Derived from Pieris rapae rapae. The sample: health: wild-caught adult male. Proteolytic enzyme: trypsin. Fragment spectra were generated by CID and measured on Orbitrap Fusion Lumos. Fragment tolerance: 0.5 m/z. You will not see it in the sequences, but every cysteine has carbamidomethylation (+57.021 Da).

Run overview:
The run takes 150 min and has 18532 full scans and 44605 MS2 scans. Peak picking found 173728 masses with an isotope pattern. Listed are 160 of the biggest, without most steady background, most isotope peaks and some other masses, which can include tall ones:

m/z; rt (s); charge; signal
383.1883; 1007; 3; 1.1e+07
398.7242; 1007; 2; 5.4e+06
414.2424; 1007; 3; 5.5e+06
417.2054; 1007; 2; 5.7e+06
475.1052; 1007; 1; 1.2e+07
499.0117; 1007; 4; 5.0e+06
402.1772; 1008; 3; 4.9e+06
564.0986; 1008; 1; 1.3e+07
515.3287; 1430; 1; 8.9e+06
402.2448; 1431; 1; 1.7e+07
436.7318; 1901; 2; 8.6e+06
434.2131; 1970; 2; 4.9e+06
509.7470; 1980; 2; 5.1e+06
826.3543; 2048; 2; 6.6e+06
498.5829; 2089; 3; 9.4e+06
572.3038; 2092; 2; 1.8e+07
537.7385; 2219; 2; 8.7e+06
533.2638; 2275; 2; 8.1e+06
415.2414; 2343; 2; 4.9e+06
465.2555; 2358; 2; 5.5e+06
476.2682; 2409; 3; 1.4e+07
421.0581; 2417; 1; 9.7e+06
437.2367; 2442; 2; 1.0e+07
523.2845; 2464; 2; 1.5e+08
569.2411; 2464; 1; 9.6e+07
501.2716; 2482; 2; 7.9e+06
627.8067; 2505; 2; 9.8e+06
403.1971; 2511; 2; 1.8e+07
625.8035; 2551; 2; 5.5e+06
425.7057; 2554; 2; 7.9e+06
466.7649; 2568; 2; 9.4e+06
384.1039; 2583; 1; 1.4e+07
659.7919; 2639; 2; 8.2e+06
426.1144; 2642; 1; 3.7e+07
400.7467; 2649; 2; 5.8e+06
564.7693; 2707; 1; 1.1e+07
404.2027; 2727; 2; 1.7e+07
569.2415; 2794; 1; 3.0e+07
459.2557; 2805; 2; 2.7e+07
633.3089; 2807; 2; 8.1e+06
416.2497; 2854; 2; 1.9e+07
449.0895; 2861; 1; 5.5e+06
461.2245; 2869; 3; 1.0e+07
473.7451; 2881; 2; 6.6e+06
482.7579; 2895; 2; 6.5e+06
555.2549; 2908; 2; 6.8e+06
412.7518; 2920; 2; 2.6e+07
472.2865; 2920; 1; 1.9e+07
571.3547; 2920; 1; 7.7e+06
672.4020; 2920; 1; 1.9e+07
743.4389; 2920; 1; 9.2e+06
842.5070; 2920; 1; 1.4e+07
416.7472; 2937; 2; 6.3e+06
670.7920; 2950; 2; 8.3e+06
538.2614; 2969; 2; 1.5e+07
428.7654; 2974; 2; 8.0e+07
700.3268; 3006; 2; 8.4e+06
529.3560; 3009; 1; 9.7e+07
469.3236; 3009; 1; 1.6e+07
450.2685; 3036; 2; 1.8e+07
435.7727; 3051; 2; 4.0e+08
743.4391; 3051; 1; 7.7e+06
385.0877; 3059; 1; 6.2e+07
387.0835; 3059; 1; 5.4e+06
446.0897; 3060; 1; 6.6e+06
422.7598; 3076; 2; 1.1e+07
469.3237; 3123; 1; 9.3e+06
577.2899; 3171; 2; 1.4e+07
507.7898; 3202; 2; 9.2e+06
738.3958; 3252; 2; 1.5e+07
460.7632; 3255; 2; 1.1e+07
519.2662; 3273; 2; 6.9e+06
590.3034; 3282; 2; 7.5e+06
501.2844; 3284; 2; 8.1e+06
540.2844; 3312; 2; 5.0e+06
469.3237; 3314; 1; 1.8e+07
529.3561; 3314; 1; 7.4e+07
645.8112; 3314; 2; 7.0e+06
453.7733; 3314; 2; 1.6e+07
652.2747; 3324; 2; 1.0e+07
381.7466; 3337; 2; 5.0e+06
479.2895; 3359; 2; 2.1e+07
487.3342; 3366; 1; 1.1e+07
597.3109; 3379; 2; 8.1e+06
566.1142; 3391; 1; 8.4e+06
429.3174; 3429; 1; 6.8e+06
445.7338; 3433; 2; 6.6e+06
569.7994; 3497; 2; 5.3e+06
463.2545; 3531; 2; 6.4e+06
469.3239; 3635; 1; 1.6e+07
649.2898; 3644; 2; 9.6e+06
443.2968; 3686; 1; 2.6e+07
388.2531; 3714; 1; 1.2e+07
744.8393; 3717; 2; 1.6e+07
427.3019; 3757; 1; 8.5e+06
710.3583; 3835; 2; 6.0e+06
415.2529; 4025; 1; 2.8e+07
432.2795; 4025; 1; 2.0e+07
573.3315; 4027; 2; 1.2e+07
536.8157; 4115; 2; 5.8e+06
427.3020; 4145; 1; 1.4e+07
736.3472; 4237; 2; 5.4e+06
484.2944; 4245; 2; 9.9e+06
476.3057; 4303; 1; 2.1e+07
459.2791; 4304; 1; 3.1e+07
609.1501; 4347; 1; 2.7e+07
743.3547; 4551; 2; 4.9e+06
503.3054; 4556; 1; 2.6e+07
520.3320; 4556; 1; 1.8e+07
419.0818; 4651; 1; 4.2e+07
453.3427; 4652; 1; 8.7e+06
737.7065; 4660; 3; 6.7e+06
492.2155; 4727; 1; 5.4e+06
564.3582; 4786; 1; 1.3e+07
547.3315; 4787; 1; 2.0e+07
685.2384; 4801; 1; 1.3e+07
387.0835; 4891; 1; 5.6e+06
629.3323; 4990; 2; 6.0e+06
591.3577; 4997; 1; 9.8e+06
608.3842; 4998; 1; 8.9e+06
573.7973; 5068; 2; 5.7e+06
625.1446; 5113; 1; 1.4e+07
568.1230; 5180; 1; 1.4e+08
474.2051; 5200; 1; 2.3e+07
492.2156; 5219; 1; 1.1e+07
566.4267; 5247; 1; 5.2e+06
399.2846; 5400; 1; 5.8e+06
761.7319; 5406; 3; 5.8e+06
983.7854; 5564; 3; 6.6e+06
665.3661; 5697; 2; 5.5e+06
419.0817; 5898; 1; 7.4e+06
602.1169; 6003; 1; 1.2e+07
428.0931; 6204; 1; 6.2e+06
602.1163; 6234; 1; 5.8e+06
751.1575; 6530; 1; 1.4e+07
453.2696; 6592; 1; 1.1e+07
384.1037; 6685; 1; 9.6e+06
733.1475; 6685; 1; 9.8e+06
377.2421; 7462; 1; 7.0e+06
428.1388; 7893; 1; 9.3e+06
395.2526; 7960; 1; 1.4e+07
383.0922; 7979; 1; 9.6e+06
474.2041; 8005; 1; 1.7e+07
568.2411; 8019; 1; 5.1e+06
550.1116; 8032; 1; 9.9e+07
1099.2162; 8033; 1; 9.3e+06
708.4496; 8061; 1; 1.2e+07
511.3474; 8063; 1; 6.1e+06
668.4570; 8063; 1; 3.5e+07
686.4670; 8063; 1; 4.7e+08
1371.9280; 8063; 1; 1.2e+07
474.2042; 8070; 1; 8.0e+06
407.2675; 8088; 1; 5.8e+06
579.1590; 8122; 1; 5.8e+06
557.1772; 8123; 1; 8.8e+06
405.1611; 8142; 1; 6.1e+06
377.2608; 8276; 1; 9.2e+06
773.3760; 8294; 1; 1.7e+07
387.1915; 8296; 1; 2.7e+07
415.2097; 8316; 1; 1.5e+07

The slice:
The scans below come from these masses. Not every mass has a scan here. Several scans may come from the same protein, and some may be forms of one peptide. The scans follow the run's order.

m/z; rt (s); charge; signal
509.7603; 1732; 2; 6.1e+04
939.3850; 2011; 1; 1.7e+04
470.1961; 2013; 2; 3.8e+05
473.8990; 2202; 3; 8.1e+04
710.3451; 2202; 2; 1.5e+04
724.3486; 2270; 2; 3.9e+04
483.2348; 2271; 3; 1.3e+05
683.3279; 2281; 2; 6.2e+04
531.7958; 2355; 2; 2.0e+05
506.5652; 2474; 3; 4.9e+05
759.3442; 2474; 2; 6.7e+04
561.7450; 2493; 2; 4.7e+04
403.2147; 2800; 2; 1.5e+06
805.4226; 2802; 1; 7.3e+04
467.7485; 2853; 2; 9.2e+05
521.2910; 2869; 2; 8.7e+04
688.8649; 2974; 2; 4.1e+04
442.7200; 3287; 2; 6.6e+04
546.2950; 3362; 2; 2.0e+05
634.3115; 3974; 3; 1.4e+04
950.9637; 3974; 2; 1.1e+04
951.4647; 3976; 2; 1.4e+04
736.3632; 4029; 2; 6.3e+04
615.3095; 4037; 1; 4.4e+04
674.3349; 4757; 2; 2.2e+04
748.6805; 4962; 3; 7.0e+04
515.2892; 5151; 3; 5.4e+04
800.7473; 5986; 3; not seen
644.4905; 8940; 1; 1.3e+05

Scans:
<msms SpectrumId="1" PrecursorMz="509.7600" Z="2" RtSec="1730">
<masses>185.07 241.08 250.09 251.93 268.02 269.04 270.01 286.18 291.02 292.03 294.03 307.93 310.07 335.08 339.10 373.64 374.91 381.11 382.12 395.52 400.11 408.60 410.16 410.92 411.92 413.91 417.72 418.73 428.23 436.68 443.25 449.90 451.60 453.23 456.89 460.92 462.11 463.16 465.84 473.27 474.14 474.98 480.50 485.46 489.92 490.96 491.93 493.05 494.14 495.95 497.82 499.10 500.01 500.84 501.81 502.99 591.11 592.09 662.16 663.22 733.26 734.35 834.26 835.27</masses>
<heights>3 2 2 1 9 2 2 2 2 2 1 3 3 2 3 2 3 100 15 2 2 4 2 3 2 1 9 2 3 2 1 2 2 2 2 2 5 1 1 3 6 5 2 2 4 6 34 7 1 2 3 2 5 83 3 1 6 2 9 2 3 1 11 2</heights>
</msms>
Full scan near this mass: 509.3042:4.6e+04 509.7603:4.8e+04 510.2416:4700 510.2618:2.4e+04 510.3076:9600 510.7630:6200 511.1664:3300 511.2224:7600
Peptide: IATAAEESAR (prob. 99%)
Protein: Uncharacterized protein (PMACD_LOCUS16062, A0A821Y7V4, Pieris macdunnoughi)
Labelled peaks: 185.07 = b2, 268.02 = b3-H2O, 339.10 = b4-H2O, 417.72 = y8++, 428.23 = b5, 453.23 = y9++, 462.11 = y4, 463.16 = y4 M+1, 500.84 = precursor-H2O++, 591.11 = y5, 592.09 = y5 M+1, 662.16 = y6, 663.22 = y6 M+1, 733.26 = y7, 734.35 = y7 M+1, 834.26 = y8, 835.27 = y8 M+1

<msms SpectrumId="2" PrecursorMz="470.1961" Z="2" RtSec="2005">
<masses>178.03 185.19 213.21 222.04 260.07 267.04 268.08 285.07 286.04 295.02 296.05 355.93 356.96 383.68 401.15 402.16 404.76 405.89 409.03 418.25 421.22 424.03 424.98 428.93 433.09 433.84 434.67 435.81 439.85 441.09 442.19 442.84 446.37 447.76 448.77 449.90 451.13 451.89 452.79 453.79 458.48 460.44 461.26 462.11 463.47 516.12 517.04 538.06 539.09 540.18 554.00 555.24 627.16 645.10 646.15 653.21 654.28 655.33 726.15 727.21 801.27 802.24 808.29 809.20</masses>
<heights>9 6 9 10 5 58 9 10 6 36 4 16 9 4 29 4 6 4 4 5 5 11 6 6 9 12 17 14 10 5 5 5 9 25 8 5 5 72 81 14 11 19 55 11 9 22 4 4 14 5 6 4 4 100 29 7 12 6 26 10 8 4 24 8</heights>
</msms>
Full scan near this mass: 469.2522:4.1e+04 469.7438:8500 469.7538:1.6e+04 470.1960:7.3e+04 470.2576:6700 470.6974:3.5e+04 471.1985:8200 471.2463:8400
Peptide: MYEDPER (prob. 90%)
Protein: Uncharacterized protein (PMACD_LOCUS10256, A0A821UDV4, Pieris macdunnoughi)
Labelled peaks: 267.04 = a2, 295.02 = b2, 401.15 = y3, 402.16 = y3 M+1, 404.76 = y6++, 424.03 = b3, 461.26 = precursor-H2O++, 516.12 = y4, 517.04 = y4 M+1, 539.09 = b4, 540.18 = b4 M+1, 627.16 = y5-H2O, 645.10 = y5, 646.15 = y5 M+1, 808.29 = y6, 809.20 = y6 M+1

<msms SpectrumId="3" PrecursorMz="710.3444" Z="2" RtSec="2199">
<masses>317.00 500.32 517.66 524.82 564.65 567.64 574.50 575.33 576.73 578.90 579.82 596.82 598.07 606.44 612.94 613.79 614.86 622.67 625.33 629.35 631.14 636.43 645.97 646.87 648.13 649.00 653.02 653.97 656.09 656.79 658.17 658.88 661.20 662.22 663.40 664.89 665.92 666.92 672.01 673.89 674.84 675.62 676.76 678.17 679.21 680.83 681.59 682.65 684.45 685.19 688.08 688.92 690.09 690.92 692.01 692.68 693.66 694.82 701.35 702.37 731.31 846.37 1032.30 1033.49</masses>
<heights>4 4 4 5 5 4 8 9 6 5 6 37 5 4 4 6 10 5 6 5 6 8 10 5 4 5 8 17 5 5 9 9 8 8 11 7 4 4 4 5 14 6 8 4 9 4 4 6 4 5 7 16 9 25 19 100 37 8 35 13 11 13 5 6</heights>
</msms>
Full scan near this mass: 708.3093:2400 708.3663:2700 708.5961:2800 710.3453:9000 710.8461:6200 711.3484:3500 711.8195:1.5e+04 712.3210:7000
Peptide: ASNDWDSQQLKK (prob. 90%)
Protein: Uncharacterized protein (PMACD_LOCUS10256, A0A821UDV4, Pieris macdunnoughi)
Labelled peaks: 674.84 = y11++, 688.92 = b6, 690.09 = b6 M+1, 701.35 = precursor-H2O++, 731.31 = y6, 846.37 = y7, 1032.30 = b9

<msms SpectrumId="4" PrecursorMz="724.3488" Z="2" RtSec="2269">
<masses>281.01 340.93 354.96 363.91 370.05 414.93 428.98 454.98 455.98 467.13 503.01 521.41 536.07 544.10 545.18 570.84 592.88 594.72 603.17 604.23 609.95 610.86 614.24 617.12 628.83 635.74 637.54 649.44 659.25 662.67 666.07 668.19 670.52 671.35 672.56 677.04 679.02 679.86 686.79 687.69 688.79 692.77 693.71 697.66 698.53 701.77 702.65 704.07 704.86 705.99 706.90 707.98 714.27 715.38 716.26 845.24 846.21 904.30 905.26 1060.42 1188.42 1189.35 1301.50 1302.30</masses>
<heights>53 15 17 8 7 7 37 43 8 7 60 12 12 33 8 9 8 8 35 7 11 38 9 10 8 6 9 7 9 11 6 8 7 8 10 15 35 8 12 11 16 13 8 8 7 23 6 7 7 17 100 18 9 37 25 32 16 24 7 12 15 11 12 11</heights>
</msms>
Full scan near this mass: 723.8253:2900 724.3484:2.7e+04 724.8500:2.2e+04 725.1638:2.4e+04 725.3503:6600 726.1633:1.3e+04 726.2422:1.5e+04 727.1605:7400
Peptide: RASNDWDSQQLK (prob. 99%)
Protein: Uncharacterized protein (PMACD_LOCUS10256, A0A821UDV4, Pieris macdunnoughi)
Labelled peaks: 370.05 = y3-H2O, 428.98 = b4, 544.10 = b5, 545.18 = b5 M+1, 594.72 = b10++, 603.17 = y5, 604.23 = y5 M+1, 610.86 = y10++, 715.38 = precursor-H2O++, 845.24 = b7, 846.21 = b7 M+1, 904.30 = y7, 905.26 = y7 M+1, 1060.42 = b9, 1188.42 = b10, 1189.35 = b10 M+1, 1301.50 = b11

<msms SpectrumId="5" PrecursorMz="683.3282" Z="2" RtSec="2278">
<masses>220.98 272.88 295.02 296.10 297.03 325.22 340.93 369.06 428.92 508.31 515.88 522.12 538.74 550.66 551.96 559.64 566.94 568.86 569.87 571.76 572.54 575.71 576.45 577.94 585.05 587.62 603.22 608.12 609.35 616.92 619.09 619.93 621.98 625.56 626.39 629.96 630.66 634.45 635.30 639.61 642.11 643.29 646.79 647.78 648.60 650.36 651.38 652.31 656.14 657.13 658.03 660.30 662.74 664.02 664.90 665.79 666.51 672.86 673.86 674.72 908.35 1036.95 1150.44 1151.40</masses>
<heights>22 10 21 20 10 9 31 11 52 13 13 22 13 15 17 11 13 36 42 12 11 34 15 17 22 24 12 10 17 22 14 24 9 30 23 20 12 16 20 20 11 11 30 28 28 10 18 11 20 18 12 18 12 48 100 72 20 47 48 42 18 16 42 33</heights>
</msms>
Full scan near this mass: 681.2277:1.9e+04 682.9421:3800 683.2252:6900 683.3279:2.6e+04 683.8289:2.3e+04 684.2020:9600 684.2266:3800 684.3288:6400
Peptide: SQGGGANNASYLAR (prob. 90%)
Protein: Mitochondrial-processing peptidase subunit beta (PIBRA_LOCUS1656, A0A9P0T012, Pieris brassicae)
Labelled peaks: 369.06 = b5-H2O, 522.12 = y4, 575.71 = y12++, 609.35 = y5, 673.86 = precursor-H2O++, 908.35 = y8, 1150.44 = y12, 1151.40 = y12 M+1

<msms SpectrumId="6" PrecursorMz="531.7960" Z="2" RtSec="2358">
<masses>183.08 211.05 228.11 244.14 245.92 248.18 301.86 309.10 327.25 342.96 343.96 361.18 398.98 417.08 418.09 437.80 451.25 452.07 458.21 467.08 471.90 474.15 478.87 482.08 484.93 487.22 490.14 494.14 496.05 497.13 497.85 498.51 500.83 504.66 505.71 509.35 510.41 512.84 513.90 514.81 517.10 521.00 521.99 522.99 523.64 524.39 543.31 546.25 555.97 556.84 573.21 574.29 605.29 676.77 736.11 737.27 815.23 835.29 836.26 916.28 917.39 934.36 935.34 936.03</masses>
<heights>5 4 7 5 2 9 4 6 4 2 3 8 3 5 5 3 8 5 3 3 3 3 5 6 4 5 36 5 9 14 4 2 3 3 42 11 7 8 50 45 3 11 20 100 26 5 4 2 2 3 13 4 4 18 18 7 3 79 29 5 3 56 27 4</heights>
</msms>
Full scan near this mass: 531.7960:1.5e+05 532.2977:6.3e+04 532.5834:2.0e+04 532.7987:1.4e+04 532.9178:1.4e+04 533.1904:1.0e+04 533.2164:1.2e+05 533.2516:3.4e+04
Peptide: KVVMDEITK (prob. 99%)
Protein: Uncharacterized protein (PMACD_LOCUS10256, A0A821UDV4, Pieris macdunnoughi)
Labelled peaks: 211.05 = b2-NH3, 228.11 = b2, 248.18 = y2, 309.10 = b3-H2O, 327.25 = b3, 361.18 = y3, 418.09 = y7++, 458.21 = b4, 490.14 = y4, 522.99 = precursor-H2O++, 523.64 = precursor-NH3++, 573.21 = b5, 574.29 = b5 M+1, 605.29 = y5, 736.11 = y6, 737.27 = y6 M+1, 835.29 = y7, 836.26 = y7 M+1, 934.36 = y8, 935.34 = y8 M+1

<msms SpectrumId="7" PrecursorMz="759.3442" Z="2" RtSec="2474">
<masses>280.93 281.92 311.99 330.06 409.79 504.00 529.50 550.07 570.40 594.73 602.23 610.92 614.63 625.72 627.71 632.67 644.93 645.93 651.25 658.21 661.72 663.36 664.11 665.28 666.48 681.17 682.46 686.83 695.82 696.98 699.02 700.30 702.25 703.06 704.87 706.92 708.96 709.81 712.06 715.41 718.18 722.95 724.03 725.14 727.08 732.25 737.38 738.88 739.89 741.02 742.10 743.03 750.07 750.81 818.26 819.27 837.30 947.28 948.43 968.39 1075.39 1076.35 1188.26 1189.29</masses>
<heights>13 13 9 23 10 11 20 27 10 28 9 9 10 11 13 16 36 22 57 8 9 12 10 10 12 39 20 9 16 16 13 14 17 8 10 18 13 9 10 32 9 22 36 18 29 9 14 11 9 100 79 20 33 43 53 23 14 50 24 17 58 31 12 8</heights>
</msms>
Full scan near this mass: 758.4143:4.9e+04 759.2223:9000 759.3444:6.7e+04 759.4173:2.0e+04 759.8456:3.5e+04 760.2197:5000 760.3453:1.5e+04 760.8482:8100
Peptide: SELIQEHMCNTR (prob. 99%)
Protein: Uncharacterized protein (PMACD_LOCUS10256, A0A821UDV4, Pieris macdunnoughi)
Labelled peaks: 311.99 = b3-H2O, 330.06 = b3, 409.79 = y6++, 550.07 = y4, 594.73 = y9++, 651.25 = y10++, 681.17 = y5, 700.30 = b6, 750.07 = precursor-H2O++, 818.26 = y6, 837.30 = b7, 947.28 = y7, 948.43 = y7 M+1, 968.39 = b8, 1075.39 = y8, 1076.35 = y8 M+1

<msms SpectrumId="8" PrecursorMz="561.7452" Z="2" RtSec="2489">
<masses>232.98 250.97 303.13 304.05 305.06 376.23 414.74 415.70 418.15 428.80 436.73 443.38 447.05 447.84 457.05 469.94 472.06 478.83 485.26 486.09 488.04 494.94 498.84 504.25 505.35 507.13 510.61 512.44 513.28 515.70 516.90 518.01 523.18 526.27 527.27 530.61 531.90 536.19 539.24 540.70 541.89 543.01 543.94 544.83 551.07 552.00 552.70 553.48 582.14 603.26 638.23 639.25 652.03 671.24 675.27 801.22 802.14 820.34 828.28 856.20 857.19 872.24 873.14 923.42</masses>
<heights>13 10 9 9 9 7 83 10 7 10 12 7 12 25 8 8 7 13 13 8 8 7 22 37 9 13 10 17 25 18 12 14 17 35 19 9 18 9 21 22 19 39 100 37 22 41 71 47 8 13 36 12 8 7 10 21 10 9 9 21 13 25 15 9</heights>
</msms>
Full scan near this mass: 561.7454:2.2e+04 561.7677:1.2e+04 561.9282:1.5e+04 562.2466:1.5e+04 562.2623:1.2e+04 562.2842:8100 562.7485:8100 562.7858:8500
Peptide: YSAYGYDQR (prob. 99%)
Protein: Uncharacterized protein (PMACD_LOCUS16062, A0A821Y7V4, Pieris macdunnoughi)
Labelled peaks: 232.98 = b2-H2O, 250.97 = b2, 303.13 = y2, 418.15 = y3, 436.73 = y7++, 457.05 = a4, 485.26 = b4, 552.70 = precursor-H2O++, 638.23 = y5, 639.25 = y5 M+1, 801.22 = y6, 820.34 = b7, 872.24 = y7, 873.14 = y7 M+1

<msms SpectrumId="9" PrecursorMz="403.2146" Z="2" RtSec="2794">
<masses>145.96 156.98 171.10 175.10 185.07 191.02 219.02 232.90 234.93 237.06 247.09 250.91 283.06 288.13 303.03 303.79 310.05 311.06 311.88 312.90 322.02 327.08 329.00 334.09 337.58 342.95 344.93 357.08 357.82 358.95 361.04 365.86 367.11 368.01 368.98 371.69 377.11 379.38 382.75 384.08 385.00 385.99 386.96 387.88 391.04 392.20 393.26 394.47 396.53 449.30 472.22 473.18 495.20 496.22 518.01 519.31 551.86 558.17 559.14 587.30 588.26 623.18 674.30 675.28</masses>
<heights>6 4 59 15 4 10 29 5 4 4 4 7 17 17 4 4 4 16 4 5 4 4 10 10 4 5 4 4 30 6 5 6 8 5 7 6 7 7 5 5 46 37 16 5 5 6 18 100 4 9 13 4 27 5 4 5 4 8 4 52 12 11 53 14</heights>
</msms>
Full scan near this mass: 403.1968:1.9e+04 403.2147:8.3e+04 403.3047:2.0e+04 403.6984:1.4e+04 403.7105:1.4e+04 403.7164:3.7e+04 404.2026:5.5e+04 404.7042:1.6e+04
Peptide: MSDAILR (prob. 90%)
Protein: Uncharacterized protein (PMACD_LOCUS10256, A0A821UDV4, Pieris macdunnoughi)
Labelled peaks: 175.10 = y1, 191.02 = a2, 219.02 = b2, 288.13 = y2, 334.09 = b3, 377.11 = a4, 394.47 = precursor-H2O++, 472.22 = y4, 473.18 = y4 M+1, 587.30 = y5, 588.26 = y5 M+1, 674.30 = y6, 675.28 = y6 M+1

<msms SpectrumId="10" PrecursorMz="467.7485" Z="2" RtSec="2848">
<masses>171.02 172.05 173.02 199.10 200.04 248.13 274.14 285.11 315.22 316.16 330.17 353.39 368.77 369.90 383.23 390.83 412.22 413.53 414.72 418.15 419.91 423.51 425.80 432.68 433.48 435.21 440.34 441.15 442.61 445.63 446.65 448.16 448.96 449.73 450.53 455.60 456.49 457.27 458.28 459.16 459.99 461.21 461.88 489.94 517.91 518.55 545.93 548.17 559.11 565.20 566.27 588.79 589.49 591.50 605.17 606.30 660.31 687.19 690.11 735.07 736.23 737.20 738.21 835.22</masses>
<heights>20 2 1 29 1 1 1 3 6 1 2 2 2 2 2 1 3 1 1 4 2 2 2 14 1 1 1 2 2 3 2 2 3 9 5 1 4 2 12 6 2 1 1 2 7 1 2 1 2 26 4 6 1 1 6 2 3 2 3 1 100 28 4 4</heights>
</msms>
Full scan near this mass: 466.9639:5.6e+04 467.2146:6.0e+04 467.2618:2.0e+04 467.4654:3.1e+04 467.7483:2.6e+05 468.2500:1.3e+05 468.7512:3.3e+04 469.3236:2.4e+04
Relative to scan 6, the neutral mass is about 128.10 Da lighter. Recurring here: scan 6's y5, y6, y7 and y7++. Moved by the same mass: scan 6's b3 to 199.10 (b2 here), b4 to 330.17 (b3 here).
Peptide: VVMDEITK (prob. 90%)
Protein: Uncharacterized protein (PMACD_LOCUS10256, A0A821UDV4, Pieris macdunnoughi)
Labelled peaks: 171.02 = a2, 199.10 = b2, 330.17 = b3, 418.15 = y7++, 605.17 = y5, 606.30 = y5 M+1, 736.23 = y6, 737.20 = y6 M+1, 835.22 = y7

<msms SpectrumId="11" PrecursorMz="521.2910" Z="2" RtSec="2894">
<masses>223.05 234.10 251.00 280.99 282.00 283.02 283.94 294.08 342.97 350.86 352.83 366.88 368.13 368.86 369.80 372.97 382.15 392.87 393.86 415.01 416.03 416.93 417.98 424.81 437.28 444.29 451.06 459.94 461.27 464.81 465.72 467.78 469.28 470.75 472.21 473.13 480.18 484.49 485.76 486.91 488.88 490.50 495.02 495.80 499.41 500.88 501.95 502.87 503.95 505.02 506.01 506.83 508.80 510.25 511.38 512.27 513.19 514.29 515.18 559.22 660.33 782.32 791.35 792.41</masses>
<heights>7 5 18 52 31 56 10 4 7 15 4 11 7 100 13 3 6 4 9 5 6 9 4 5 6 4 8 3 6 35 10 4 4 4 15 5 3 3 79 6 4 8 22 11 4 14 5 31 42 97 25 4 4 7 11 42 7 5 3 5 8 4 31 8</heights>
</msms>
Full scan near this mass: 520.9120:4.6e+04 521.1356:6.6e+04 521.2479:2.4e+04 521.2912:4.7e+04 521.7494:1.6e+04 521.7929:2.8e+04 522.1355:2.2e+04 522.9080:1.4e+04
Peptide: IHMSEAILK (prob. 90%)
Protein: Uncharacterized protein (PMACD_LOCUS10256, A0A821UDV4, Pieris macdunnoughi)
Labelled peaks: 251.00 = b2, 382.15 = b3, 444.29 = y4, 464.81 = y8++, 469.28 = b4, 512.27 = precursor-H2O++, 660.33 = y6, 782.32 = b7, 791.35 = y7, 792.41 = y7 M+1

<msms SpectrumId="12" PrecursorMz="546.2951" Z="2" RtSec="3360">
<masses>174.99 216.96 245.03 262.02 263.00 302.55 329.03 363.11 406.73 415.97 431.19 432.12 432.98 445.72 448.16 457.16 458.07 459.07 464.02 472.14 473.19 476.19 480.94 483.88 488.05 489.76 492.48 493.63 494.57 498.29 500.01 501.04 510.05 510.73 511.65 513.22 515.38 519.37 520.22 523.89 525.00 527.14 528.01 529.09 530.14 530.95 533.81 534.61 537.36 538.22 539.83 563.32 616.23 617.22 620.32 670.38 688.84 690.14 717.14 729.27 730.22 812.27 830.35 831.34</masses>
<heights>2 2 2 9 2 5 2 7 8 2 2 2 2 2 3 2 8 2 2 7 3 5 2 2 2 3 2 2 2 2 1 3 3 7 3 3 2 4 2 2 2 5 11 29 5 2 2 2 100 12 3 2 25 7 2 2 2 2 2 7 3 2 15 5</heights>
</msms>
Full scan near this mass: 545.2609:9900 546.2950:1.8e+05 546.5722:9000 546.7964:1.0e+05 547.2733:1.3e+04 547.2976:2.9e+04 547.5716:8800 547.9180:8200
Peptide: FNTLSGPSLR (prob. 99%)
Protein: Uncharacterized protein (PMACD_LOCUS10256, A0A821UDV4, Pieris macdunnoughi)
Labelled peaks: 174.99 = y1, 262.02 = b2, 363.11 = b3, 448.16 = a4, 458.07 = b4-H2O, 472.14 = y4, 476.19 = b4, 529.09 = y5, 530.14 = y5 M+1, 537.36 = precursor-H2O++, 563.32 = b5, 616.23 = y6, 617.22 = y6 M+1, 729.27 = y7, 730.22 = y7 M+1, 830.35 = y8, 831.34 = y8 M+1

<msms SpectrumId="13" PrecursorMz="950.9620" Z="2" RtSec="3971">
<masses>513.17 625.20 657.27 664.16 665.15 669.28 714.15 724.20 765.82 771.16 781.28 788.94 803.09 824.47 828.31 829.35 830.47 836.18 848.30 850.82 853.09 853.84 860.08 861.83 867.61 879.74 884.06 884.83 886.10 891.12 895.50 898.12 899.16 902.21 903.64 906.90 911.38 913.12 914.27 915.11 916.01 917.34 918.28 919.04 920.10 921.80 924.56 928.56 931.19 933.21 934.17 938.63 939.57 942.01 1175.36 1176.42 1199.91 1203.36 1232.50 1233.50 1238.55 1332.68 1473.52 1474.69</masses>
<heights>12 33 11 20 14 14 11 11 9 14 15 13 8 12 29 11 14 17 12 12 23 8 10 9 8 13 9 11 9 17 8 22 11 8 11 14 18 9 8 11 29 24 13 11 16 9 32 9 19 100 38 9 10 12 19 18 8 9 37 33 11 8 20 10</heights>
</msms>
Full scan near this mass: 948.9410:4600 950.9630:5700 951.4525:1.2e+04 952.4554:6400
Peptide: CPAVAAVGPTEALPDYNR (prob. 90%)
Protein: Mitochondrial-processing peptidase subunit beta (PIBRA_LOCUS1656, A0A9P0T012, Pieris brassicae)
Labelled peaks: 664.16 = y5, 669.28 = b7, 848.30 = y7, 924.56 = b10, 942.01 = precursor-H2O++, 1175.36 = y10, 1232.50 = y11, 1233.50 = y11 M+1, 1473.52 = y14, 1474.69 = y14 M+1

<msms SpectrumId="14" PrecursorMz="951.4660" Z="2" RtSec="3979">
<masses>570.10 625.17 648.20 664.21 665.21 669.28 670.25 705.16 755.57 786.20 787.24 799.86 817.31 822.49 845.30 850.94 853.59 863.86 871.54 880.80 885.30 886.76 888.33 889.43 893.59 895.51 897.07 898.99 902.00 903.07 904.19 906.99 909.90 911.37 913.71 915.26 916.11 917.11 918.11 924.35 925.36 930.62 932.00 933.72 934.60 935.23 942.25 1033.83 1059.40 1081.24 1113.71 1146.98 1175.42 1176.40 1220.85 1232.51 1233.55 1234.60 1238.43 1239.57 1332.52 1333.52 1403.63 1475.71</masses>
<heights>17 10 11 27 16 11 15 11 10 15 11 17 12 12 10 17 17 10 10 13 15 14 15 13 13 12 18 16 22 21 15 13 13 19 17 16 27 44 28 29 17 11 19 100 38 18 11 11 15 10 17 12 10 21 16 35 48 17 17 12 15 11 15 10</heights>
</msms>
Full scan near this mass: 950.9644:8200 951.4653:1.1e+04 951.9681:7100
Peptide: CPAVAAVGPTEALPDYN(+0.98)R (prob. 30%); CPAVAAVGPTEALPDYNR with an M+1 precursor (prob. 10%); other (prob. 60%)
Protein: Mitochondrial-processing peptidase subunit beta (PIBRA_LOCUS1656, A0A9P0T012, Pieris brassicae), if the peptide is right
Labelled peaks, taking the likeliest candidate: 570.10 = b6, 648.20 = y5-NH3, 669.28 = b7, 871.54 = y17++, 924.35 = b10, 925.36 = b10 M+1, 942.25 = precursor-H2O++, 1176.40 = y10, 1233.55 = y11, 1234.60 = y11 M+1, 1332.52 = y12, 1333.52 = y12 M+1, 1403.63 = y13

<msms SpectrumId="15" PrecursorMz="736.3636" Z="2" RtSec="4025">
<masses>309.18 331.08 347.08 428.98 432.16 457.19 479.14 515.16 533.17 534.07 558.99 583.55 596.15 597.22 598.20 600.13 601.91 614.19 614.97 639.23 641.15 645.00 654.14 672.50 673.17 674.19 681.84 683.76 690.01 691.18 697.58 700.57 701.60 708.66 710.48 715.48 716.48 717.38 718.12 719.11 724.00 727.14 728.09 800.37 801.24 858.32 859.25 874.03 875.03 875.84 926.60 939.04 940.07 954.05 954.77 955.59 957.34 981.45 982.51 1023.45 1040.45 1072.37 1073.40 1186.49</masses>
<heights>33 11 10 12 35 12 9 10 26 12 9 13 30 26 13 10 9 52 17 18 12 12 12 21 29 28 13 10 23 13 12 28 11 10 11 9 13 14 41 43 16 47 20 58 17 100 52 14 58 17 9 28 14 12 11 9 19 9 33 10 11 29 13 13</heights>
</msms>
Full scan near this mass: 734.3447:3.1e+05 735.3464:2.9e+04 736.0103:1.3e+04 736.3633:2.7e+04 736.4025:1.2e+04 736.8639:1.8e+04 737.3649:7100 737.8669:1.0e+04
Peptide: NTALDVPDITPCR (prob. 90%)
Protein: Mitochondrial-processing peptidase subunit beta (PIBRA_LOCUS1656, A0A9P0T012, Pieris brassicae)
Labelled peaks: 432.16 = y3, 479.14 = y8++, 515.16 = b5, 533.17 = y4, 534.07 = y4 M+1, 596.15 = b6-H2O, 614.19 = b6, 727.14 = precursor-H2O++, 858.32 = y7, 859.25 = y7 M+1, 957.34 = y8, 1023.45 = b10-NH3, 1040.45 = b10, 1072.37 = y9, 1073.40 = y9 M+1

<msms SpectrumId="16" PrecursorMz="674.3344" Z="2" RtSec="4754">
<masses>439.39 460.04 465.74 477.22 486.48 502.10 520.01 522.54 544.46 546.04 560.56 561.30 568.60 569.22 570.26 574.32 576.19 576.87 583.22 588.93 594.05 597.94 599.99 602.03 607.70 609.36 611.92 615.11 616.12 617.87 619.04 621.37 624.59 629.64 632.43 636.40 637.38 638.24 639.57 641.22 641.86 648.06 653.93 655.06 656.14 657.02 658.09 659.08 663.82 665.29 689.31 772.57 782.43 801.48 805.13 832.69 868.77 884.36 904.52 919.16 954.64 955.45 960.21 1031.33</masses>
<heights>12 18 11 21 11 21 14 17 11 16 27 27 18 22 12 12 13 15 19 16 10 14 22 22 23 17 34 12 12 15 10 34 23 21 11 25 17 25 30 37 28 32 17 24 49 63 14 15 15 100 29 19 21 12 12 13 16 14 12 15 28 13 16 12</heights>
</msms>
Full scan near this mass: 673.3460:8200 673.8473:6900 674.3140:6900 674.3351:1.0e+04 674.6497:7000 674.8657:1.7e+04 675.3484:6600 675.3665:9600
Peptide: (+42.01)-SDEVSVIVDAGSK (prob. 90%)
Protein: Actin (PIBRA_LOCUS14472, A0A9P0XKX4, Pieris brassicae)
Labelled peaks: 477.22 = y5, 576.19 = y6, 641.22 = b6-H2O, 665.29 = precursor-H2O++, 689.31 = y7

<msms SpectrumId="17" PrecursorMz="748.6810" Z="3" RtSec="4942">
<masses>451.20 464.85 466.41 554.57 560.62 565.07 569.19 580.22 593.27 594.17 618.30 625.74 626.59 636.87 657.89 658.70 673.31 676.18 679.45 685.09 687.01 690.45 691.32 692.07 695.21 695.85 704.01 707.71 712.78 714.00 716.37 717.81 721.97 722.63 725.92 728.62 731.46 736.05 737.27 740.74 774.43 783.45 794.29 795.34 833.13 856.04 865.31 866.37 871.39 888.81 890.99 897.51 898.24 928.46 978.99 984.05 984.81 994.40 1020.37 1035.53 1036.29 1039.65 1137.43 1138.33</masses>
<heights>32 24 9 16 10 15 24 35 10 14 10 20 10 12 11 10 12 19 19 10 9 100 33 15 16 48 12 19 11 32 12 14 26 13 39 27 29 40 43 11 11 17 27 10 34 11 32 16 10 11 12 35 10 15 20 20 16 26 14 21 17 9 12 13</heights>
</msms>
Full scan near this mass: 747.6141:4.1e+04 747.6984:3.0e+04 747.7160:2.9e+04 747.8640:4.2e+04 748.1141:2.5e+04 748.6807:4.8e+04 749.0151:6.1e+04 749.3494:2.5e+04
Peptide: NYGEDKDESVIEADVEYLR (prob. 99%)
Protein: Uncharacterized protein (PMACD_LOCUS10256, A0A821UDV4, Pieris macdunnoughi)
Labelled peaks: 451.20 = y3, 569.19 = b10++, 580.22 = y4, 625.74 = b11++, 679.45 = y5, 690.45 = b12++, 725.92 = b13++, 783.45 = b14++, 794.29 = y6, 795.34 = y6 M+1, 833.13 = b15++ or y14++, 865.31 = y7, 866.37 = y7 M+1, 890.99 = y15++, 897.51 = b16++, 978.99 = b17++, 984.05 = y17++, 994.40 = y8, 1035.53 = b18++, 1137.43 = b10

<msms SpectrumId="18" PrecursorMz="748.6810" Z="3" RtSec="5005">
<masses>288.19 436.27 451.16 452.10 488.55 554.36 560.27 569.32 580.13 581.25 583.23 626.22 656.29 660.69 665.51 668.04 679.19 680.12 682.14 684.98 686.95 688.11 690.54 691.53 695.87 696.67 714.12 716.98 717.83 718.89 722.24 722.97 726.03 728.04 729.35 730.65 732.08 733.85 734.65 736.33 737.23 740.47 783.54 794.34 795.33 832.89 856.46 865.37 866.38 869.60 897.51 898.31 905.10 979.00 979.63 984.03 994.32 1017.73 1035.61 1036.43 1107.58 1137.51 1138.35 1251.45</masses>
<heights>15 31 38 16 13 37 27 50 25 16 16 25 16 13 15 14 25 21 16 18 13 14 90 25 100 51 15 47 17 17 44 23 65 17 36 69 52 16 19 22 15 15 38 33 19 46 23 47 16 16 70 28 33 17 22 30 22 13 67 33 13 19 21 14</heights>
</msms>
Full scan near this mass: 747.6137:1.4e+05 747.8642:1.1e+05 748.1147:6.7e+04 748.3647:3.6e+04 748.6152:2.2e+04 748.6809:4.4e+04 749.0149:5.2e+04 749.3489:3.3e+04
Same precursor as scan 17. Recurring here: scan 17's b18++, y3, y4, y5, y6, y7, y8 and y17++.
Peptide: NYGEDKDESVIEADVEYLR (prob. 99%)
Protein: Uncharacterized protein (PMACD_LOCUS10256, A0A821UDV4, Pieris macdunnoughi)
Labelled peaks: 288.19 = y2, 451.16 = y3, 452.10 = y3 M+1, 554.36 = y9++, 560.27 = b10-H2O++, 569.32 = b10++, 580.13 = y4, 626.22 = b11++, 679.19 = y5, 690.54 = b12++, 716.98 = b13-H2O++, 726.03 = b13++, 783.54 = b14++, 794.34 = y6, 795.33 = y6 M+1, 832.89 = b15++, 865.37 = y7, 866.38 = y7 M+1, 897.51 = b16++, 979.00 = b17++, 984.03 = y17++, 994.32 = y8, 1035.61 = b18++, 1107.58 = y9, 1137.51 = b10

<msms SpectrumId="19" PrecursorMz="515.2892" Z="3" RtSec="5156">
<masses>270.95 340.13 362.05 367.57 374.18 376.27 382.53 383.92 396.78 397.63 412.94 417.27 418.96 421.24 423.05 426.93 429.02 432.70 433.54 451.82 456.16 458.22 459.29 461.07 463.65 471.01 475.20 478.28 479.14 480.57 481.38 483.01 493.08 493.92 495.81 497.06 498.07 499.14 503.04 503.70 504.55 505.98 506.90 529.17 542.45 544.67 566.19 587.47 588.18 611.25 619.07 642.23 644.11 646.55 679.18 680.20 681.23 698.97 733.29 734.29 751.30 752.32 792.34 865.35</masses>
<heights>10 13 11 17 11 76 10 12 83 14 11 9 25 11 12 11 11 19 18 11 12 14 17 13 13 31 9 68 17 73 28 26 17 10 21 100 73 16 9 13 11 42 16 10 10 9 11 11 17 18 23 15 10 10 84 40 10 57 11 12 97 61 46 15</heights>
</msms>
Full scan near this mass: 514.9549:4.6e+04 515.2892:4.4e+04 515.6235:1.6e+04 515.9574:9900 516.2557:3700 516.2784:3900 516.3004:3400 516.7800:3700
Peptide: HIEADIIYTNLIK with an M+1 precursor (prob. 99%)
Protein: Uncharacterized protein (PMACD_LOCUS10256, A0A821UDV4, Pieris macdunnoughi)
Labelled peaks: 340.13 = b6++, 362.05 = b3-H2O, 376.27 = y6++, 396.78 = b7++, 432.70 = y7++, 478.28 = b8++, 566.19 = b5, 588.18 = y5, 642.23 = b11++, 679.18 = b6, 680.20 = b6 M+1, 698.97 = b12++, 751.30 = y6, 752.32 = y6 M+1, 792.34 = b7

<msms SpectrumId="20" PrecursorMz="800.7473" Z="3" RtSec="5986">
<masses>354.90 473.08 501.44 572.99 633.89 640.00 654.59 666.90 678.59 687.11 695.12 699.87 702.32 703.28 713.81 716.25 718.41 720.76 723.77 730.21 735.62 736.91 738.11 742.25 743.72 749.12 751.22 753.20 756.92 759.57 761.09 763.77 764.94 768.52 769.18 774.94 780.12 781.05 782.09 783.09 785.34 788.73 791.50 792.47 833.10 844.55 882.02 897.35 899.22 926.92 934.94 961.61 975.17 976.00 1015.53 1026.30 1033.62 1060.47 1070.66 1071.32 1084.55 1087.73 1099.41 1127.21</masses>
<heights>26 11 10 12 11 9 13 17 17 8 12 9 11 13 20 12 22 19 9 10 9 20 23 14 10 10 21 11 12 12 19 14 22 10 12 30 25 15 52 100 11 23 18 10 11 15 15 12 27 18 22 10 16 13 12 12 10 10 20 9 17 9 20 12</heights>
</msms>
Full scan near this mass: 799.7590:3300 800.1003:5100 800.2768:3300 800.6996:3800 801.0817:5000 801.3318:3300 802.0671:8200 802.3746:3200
Peptide: no confident match

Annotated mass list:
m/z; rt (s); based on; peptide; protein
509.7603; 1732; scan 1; IATAAEESAR; Uncharacterized protein (A0A821Y7V4)
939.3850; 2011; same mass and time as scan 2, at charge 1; MYEDPER; Uncharacterized protein (A0A821UDV4)
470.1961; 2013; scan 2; MYEDPER; Uncharacterized protein (A0A821UDV4)
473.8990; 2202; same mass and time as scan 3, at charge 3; ASNDWDSQQLKK; Uncharacterized protein (A0A821UDV4)
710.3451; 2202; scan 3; ASNDWDSQQLKK; Uncharacterized protein (A0A821UDV4)
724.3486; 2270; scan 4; RASNDWDSQQLK; Uncharacterized protein (A0A821UDV4)
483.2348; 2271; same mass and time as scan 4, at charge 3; RASNDWDSQQLK; Uncharacterized protein (A0A821UDV4)
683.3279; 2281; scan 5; SQGGGANNASYLAR; Mitochondrial-processing peptidase subunit beta (A0A9P0T012)
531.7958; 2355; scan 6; KVVMDEITK; Uncharacterized protein (A0A821UDV4)
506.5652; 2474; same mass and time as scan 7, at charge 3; SELIQEHMCNTR; Uncharacterized protein (A0A821UDV4)
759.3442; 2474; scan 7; SELIQEHMCNTR; Uncharacterized protein (A0A821UDV4)
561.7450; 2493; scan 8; YSAYGYDQR; Uncharacterized protein (A0A821Y7V4)
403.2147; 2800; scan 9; MSDAILR; Uncharacterized protein (A0A821UDV4)
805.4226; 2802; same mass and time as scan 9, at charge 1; MSDAILR; Uncharacterized protein (A0A821UDV4)
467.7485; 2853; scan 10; VVMDEITK; Uncharacterized protein (A0A821UDV4)
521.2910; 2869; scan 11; IHMSEAILK; Uncharacterized protein (A0A821UDV4)
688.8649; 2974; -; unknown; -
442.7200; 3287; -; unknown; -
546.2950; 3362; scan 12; FNTLSGPSLR; Uncharacterized protein (A0A821UDV4)
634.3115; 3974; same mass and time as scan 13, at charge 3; CPAVAAVGPTEALPDYNR; Mitochondrial-processing peptidase subunit beta (A0A9P0T012)
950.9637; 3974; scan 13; CPAVAAVGPTEALPDYNR; Mitochondrial-processing peptidase subunit beta (A0A9P0T012)
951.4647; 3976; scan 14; CPAVAAVGPTEALPDYN(+0.98)R (only a guess); Mitochondrial-processing peptidase subunit beta (A0A9P0T012), if the peptide is right
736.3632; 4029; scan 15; NTALDVPDITPCR; Mitochondrial-processing peptidase subunit beta (A0A9P0T012)
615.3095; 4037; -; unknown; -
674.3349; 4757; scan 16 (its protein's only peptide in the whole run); (+42.01)-SDEVSVIVDAGSK; Actin (A0A9P0XKX4) (rests on one peptide)
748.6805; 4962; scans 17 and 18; NYGEDKDESVIEADVEYLR; Uncharacterized protein (A0A821UDV4)
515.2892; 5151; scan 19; HIEADIIYTNLIK with an M+1 precursor; Uncharacterized protein (A0A821UDV4)
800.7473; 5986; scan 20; unknown; -
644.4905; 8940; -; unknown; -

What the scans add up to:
- Scans 1 and 8: 2 peptides of Uncharacterized protein (PMACD_LOCUS16062, A0A821Y7V4, Pieris macdunnoughi). These scans cover residues 278-286 and 363-372 of its 391 residues.
- Scans 2, 3, 4, 6, 7, 9, 10, 11, 12, 17, 18 and 19: 11 peptides of Uncharacterized protein (PMACD_LOCUS10256, A0A821UDV4, Pieris macdunnoughi). These scans cover residues 93-102, 145-151, 156-184, 311-323, 370-378, 383-401 and 428-439 of its 549 residues.
- Scans 5, 13 and 15: 3 peptides of Mitochondrial-processing peptidase subunit beta (PIBRA_LOCUS1656, A0A9P0T012, Pieris brassicae). These scans cover residues 241-253, 301-314 and 437-454 of its 464 residues. Scan 14 may belong here too.